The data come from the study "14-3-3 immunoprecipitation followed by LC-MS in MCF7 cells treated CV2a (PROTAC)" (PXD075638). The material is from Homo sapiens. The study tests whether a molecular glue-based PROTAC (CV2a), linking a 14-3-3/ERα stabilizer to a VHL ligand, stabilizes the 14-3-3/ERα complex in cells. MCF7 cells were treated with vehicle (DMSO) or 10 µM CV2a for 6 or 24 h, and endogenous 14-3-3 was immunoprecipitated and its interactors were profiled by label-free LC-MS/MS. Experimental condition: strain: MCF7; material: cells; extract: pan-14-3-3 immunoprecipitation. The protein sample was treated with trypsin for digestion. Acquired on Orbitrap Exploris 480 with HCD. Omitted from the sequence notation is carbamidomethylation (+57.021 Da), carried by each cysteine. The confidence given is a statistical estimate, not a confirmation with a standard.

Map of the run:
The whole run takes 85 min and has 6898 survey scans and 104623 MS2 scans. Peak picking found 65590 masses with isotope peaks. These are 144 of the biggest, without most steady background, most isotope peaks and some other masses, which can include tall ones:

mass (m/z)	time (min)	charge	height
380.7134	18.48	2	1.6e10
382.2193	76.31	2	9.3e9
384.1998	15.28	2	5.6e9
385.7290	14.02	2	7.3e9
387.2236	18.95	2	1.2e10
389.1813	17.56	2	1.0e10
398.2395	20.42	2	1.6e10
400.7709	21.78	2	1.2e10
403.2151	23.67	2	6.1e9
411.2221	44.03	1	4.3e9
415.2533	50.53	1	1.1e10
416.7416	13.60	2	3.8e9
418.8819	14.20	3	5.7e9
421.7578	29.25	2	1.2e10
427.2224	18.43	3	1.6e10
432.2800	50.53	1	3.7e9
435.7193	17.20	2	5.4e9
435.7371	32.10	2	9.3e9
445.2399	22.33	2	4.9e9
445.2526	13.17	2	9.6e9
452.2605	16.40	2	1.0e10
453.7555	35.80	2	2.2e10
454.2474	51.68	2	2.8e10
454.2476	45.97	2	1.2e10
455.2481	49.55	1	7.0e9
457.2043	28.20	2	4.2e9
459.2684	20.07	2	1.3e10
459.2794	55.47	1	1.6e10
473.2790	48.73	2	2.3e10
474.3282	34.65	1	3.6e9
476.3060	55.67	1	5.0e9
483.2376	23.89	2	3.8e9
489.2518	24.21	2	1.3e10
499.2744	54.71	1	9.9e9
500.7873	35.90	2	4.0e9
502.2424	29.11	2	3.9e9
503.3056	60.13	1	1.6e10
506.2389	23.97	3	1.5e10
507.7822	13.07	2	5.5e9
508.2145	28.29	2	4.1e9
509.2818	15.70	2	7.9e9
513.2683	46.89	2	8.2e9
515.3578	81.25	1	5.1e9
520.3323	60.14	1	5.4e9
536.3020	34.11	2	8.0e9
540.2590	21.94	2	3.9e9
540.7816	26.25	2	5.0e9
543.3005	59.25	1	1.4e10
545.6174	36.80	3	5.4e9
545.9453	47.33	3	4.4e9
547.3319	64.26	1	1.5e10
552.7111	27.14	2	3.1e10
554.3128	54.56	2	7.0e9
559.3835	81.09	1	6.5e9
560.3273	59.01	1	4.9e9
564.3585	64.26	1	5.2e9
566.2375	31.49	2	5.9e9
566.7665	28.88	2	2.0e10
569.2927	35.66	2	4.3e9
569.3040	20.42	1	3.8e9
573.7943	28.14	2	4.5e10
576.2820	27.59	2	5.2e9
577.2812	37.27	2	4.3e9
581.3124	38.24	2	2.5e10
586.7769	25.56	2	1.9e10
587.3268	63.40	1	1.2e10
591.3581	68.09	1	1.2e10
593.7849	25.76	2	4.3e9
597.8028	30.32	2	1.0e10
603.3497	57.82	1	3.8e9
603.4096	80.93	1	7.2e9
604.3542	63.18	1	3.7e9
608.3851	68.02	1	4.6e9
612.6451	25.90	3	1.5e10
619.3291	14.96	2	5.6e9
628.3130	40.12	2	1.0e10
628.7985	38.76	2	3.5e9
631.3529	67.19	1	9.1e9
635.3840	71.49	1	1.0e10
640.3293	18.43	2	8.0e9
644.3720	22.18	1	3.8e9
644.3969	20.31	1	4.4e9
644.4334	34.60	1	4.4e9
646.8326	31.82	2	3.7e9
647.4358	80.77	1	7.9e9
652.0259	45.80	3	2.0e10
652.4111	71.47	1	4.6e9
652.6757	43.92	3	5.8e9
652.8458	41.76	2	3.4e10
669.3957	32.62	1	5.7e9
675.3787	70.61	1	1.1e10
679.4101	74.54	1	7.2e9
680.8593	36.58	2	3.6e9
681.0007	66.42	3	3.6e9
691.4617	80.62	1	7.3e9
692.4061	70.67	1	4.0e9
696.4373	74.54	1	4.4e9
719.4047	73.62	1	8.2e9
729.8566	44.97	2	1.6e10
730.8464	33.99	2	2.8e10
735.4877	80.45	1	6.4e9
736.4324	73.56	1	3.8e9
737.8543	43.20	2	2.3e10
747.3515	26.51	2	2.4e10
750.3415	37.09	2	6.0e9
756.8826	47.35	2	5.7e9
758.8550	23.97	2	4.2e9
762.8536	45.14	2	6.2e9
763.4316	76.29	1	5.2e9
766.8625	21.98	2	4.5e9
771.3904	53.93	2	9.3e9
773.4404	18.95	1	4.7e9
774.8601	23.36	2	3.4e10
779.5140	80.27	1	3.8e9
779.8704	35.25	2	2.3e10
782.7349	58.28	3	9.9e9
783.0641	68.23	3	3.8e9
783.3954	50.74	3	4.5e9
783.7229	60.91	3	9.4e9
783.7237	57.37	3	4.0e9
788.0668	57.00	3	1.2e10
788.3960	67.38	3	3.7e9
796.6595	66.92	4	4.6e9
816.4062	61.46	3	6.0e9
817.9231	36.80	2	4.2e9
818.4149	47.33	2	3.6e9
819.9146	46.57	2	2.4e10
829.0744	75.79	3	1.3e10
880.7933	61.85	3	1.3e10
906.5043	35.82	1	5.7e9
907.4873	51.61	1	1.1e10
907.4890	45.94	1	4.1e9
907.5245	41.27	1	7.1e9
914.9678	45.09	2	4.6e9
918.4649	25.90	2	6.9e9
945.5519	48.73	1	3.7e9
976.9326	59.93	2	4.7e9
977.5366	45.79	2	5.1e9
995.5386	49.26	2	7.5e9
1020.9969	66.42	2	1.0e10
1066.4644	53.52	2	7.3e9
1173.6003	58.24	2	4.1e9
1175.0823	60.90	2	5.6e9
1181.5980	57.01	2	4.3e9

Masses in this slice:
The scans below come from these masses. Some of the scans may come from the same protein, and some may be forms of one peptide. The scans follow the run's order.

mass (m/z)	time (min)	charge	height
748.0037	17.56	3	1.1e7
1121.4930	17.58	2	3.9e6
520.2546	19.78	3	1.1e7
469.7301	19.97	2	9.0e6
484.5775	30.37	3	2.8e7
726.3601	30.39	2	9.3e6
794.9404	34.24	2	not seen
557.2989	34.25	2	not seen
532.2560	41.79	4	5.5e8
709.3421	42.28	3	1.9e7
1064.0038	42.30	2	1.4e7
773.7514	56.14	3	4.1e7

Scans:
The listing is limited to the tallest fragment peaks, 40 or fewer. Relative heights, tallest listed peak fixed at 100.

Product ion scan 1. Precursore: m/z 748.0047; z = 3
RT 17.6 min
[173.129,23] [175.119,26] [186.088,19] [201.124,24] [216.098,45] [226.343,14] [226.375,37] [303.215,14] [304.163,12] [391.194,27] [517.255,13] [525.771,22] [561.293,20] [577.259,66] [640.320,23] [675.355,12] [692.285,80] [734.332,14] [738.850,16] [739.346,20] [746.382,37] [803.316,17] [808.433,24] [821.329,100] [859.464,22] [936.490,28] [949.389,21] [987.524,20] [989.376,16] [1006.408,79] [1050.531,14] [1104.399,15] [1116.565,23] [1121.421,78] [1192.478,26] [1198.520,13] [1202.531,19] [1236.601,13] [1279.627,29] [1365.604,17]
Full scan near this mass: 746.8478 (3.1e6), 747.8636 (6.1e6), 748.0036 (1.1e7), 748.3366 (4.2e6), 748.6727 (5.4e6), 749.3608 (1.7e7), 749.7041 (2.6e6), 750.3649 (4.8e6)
What each peak is:
mz,ion
175.119,y1
304.163,y2
391.194,y3
577.259,y5
692.285,y6
821.329,y7
949.389,y8
1006.408,y9
1192.478,y11
201.124,b2
808.433,b7
936.490,b8
1050.531,b9
525.771,b9 2+
561.293,b10 2+
1236.601,b11
803.316,y7-H2O
989.376,y9-NH3
517.255,b9-NH3 2+
173.129,a2
186.088,NA internal
Leading candidate: LSLQHTQQNADGQEDGESER (99%)

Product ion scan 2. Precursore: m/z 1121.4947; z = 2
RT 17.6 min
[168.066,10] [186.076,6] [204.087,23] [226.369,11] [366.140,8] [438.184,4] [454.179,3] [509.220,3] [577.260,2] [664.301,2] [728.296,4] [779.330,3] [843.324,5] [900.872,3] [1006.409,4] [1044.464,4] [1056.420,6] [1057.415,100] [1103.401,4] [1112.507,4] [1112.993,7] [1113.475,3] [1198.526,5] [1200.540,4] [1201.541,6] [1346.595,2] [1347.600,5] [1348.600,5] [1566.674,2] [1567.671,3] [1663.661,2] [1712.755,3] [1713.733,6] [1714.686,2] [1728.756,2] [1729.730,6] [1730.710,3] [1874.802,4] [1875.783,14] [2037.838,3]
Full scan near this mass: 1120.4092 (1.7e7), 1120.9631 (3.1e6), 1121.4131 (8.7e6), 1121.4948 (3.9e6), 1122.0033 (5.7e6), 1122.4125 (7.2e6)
What each peak is:
mz,ion
577.260,y5
1006.409,y9
1663.661,y15
900.872,y16 2+
1112.507,precursor-H2O 2+
1112.993,precursor-NH3 2+
Leading candidate: LSLQHTQQNADGQEDGESER (60%); alternatively other (40%)

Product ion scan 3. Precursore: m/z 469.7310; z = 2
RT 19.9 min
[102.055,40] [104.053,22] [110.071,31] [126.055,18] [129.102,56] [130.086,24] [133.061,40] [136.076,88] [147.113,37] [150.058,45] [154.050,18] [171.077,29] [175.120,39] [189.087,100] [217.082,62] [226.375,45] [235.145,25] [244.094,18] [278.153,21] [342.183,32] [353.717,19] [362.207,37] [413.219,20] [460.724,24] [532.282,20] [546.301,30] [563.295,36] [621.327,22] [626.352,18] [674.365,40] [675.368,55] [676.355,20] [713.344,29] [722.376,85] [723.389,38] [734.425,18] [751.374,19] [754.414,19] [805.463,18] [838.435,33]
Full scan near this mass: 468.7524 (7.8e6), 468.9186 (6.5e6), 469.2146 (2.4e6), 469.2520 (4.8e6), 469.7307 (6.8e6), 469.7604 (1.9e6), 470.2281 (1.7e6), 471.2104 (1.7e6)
What each peak is:
mz,ion
147.113,y1
278.153,y2
621.327,y5
722.376,y6
217.082,b2
129.102,y1-H2O
130.086,y1-NH3
189.087,a2
460.724,precursor-H2O 2+
102.055,imm. E
104.053,imm. M
Leading candidate: SETTELMK (99%)

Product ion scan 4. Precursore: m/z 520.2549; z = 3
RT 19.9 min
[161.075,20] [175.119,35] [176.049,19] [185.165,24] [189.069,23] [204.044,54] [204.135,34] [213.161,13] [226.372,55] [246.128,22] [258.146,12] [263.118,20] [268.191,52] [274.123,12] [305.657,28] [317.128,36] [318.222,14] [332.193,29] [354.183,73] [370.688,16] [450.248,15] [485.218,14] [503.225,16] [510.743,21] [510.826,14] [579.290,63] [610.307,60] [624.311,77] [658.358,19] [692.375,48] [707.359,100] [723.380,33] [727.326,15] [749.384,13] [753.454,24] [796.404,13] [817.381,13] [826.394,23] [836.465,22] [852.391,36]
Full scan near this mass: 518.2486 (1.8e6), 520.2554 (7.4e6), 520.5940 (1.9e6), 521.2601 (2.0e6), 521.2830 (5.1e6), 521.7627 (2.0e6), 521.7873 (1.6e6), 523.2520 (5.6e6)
What each peak is:
mz,ion
175.119,y1
610.307,y6
305.657,y6 2+
707.359,y7
354.183,y7 2+
450.248,b5
579.290,b6
692.375,b7
Leading candidate: HGALAELCPPGGSHR (90%)

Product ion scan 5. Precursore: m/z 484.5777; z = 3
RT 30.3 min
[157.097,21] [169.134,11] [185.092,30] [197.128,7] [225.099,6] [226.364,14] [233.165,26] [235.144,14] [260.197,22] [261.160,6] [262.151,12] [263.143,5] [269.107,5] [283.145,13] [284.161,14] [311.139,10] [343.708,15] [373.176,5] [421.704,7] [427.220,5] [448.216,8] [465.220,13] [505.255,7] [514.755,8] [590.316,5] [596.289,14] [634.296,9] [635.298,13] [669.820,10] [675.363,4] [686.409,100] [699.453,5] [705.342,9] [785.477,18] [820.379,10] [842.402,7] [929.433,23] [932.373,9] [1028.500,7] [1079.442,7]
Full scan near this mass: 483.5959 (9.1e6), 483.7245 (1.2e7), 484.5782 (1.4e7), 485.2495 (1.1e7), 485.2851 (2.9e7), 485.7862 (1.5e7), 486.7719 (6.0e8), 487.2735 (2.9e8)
What each peak is:
mz,ion
260.197,y2
590.316,y5
705.342,y6
842.402,y7
421.704,y7 2+
929.433,y8
465.220,y8 2+
1028.500,y9
514.755,y9 2+
596.289,y10 2+
669.820,y11 2+
261.160,b2
233.165,a2
Leading candidate: IFYVSHDSQDLK (99%)

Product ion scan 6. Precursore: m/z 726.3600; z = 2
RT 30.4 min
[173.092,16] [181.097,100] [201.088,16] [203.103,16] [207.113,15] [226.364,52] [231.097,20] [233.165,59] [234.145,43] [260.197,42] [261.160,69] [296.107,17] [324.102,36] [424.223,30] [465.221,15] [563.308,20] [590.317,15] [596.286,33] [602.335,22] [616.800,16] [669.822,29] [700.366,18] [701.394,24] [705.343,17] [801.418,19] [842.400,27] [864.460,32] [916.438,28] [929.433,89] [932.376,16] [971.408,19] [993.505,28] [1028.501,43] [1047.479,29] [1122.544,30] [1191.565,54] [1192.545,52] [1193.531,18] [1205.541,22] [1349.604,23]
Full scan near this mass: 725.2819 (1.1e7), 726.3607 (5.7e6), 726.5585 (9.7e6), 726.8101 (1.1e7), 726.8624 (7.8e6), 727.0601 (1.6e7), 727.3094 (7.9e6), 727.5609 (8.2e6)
Same neutral mass as scan 5, at another charge and at about the same time. The peaks in common include that scan's y5, y6, y7, y8, y8 2+, y9, y10 2+ and y11 2+.
What each peak is:
mz,ion
260.197,y2
590.317,y5
705.343,y6
842.400,y7
929.433,y8
465.221,y8 2+
1028.501,y9
1191.565,y10
596.286,y10 2+
669.822,y11 2+
261.160,b2
424.223,b3
233.165,a2
Leading candidate: IFYVSHDSQDLK (99%)
Another precursor seems to contribute: YCTETSGVHGDSPYGSGTMDTHSLESK [z=4] - y2 234.145, b2 324.102, y5 563.308, y6 700.366, y8 916.438, y9 1047.479, y13 1349.604

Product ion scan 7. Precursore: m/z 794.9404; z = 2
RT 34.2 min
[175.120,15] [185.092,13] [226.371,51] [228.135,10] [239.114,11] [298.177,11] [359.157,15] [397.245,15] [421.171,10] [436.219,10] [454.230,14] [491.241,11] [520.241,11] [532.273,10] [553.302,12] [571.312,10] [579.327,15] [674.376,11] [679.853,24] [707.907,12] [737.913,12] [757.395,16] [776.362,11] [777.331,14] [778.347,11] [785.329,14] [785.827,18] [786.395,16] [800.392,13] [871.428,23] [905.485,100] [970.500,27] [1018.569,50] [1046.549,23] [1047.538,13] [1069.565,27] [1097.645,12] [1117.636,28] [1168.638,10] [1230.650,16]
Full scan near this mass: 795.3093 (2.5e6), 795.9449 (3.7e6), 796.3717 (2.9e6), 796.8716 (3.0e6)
What each peak is:
mz,ion
579.327,y5
905.485,y8
1018.569,y9
1117.636,y10
707.907,y13 2+
359.157,b4
571.312,b6
454.230,b5-H2O
553.302,b6-H2O
298.177,PSL internal
397.245,PSLV internal
Leading candidate: SSPSLVLPTQPHTPK (90%)

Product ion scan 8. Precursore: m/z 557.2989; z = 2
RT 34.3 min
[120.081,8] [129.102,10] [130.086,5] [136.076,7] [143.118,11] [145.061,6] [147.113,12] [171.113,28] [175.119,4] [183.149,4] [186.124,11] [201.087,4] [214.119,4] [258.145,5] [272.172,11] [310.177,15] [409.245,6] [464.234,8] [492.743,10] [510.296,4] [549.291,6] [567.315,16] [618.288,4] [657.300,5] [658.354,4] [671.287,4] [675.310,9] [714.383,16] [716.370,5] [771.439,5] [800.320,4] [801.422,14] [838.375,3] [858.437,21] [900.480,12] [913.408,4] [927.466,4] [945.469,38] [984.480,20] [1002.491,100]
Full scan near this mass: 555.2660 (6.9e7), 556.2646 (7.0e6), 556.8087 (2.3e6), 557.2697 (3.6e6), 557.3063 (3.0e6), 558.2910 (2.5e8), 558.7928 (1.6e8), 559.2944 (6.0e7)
What each peak is:
mz,ion
175.119,y1
272.172,y2
658.354,y6
771.439,y7
900.480,y8
214.119,b2
186.124,a2
Leading candidate: NVELTEVGPR (90%)
Another precursor seems to contribute: IGSGSFGTVYK [z=2] - y1 147.113, b2 171.113, b3 258.145, y2 310.177, y3 409.245, y4 510.296, y5 567.315, y6 714.383, y8 858.437, y9 945.469, y10 1002.491

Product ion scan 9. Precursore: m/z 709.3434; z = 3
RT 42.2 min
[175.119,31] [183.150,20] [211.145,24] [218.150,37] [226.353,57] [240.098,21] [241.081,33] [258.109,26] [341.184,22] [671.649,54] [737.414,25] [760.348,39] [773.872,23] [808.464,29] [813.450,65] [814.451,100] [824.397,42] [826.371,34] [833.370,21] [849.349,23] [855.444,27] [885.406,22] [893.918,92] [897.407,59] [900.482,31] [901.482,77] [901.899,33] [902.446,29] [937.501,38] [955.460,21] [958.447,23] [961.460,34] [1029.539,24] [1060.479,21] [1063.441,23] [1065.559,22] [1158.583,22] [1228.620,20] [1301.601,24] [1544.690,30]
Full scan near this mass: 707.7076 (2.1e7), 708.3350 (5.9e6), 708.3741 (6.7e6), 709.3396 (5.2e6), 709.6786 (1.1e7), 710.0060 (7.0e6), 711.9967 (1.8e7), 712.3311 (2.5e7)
What each peak is:
mz,ion
218.150,y2
824.397,y7
961.460,y8
833.370,y14 2+
901.899,y15 2+
958.447,y16 2+
671.649,y17 3+
211.145,b2
183.150,a2
Leading candidate: IPLHNEDAFQHGICFEAK (90%)

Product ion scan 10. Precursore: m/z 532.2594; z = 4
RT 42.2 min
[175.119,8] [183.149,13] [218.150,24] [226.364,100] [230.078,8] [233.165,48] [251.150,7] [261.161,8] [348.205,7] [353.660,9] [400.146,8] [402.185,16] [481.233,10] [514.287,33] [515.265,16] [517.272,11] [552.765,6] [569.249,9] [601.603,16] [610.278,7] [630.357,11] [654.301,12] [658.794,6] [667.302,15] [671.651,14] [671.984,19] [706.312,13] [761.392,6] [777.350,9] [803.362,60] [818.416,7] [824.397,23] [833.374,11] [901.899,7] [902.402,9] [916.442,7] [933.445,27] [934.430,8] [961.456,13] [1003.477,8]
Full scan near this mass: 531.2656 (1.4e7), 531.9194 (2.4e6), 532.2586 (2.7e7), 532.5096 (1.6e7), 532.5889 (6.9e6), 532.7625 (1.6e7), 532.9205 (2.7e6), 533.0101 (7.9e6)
The same neutral mass as scan 9, in a different charge state and at about the same time. Shared peaks include scan 9's y2, y7, y8, y14 2+, y15 2+ and y17 3+.
What each peak is:
mz,ion
218.150,y2
824.397,y7
961.456,y8
481.233,y8 2+
833.374,y14 2+
901.899,y15 2+
601.603,y15 3+
671.651,y17 3+
610.278,y10-NH3 2+
183.149,a2
348.205,PLH internal
671.984,y17 3+ M+1
902.402,y15 2+ M+1
Leading candidate: IPLHNEDAFQHGICFEAK (90%)
Another precursor seems to contribute: FLNDTSLPHSCFR [z=3] - y1 175.119, b2 261.161, y4 569.249, y5 706.312, y6 803.362, y7 916.442, y8 1003.477

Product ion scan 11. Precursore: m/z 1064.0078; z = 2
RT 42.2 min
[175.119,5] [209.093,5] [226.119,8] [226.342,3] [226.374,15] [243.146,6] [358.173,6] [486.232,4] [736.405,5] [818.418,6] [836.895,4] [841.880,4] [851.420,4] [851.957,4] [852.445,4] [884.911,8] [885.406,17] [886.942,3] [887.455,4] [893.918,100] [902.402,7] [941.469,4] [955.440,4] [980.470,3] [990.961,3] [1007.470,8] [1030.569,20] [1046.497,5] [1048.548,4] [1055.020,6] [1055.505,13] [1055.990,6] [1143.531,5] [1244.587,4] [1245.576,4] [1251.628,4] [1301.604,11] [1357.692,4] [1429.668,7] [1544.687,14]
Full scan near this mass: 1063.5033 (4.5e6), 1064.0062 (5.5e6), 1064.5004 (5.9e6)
What each peak is:
mz,ion
902.402,y15 2+
1007.470,y17 2+
955.440,b16 2+
990.961,b17 2+
1055.505,precursor-NH3 2+
Leading candidate: IPLHN[Deamidated]EDAFQHGICFEAK (20%); alternatively IPLHNEDAFQ[Deamidated]HGICFEAK (5%); alternatively other (75%)
The doubt is over which residue is modified.

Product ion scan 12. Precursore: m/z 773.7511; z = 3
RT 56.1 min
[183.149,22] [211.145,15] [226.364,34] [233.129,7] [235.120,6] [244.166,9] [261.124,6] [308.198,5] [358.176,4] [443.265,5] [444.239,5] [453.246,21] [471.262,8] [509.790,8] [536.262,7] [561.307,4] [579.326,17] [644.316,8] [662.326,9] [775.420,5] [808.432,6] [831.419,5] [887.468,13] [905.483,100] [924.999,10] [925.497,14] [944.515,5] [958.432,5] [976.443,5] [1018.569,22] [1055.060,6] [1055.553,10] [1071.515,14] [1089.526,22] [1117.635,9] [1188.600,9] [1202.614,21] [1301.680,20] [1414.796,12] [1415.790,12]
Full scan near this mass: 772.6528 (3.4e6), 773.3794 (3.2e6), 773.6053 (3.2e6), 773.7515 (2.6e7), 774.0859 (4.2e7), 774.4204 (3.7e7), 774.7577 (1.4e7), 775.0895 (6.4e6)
Against scan 7, the neutral mass is about 730.37 Da heavier. Recurring here: scan 7's y5, y8, y9 and y10. Moved by the same mass: that scan's b4 to 1089.526 (b10 here), b6 to 1301.680 (b12 here).
What each peak is:
mz,ion
244.166,y2
579.326,y5
808.432,y7
905.483,y8
453.246,y8 2+
1018.569,y9
509.790,y9 2+
1117.635,y10
1414.796,y13
924.999,y17 2+
1055.060,y19 2+
211.145,b2
308.198,b3
471.262,b4
1089.526,b10
1202.614,b11
1301.680,b12
233.129,y4-NH3 2+
887.468,y8-H2O
444.239,y8-H2O 2+
1071.515,b10-H2O
183.149,a2
443.265,a4
235.120,PH internal
261.124,PY internal
358.176,PPY internal
662.326,PTQPHT internal
925.497,y17 2+ M+1
1055.553,y19 2+ M+1
1415.790,y13 M+1
Leading candidate: LPPYPYSSPSLVLPTQPHTPK (98%)

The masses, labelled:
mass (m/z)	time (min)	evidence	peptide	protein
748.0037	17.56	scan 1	LSLQHTQQNADGQEDGESER	NOS1AP
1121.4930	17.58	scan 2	LSLQHTQQNADGQEDGESER (uncertain)	NOS1AP, if the peptide is right
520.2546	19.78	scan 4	HGALAELCPPGGSHR	MLPH
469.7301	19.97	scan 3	SETTELMK	PHLDB2
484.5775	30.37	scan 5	IFYVSHDSQDLK	NOS1AP
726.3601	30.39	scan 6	IFYVSHDSQDLK	NOS1AP
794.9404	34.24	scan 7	SSPSLVLPTQPHTPK	CRTC2
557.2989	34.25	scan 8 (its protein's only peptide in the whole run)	NVELTEVGPR	IMP4 (rests on one peptide)
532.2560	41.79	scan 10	IPLHNEDAFQHGICFEAK	NOS1AP
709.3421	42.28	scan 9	IPLHNEDAFQHGICFEAK	NOS1AP
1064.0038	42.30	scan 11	IPLHN[Deamidated]EDAFQHGICFEAK (only a guess)	NOS1AP, if the peptide is right
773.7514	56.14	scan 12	LPPYPYSSPSLVLPTQPHTPK	CRTC2

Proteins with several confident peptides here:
- Scans 1, 5, 6, 9 and 10: 3 peptides of Carboxyl-terminal PDZ ligand of neuronal nitric oxide synthase protein (NOS1AP, O75052). These scans cover residues 18-35, 116-127 and 171-190 of its 506 residues. Scans 2 and 11 may belong here too.
- Scans 7 and 12: 2 peptides of CREB-regulated transcription coactivator 2 (CRTC2, Q53ET0). These scans cover residues 483-503 of its 693 residues.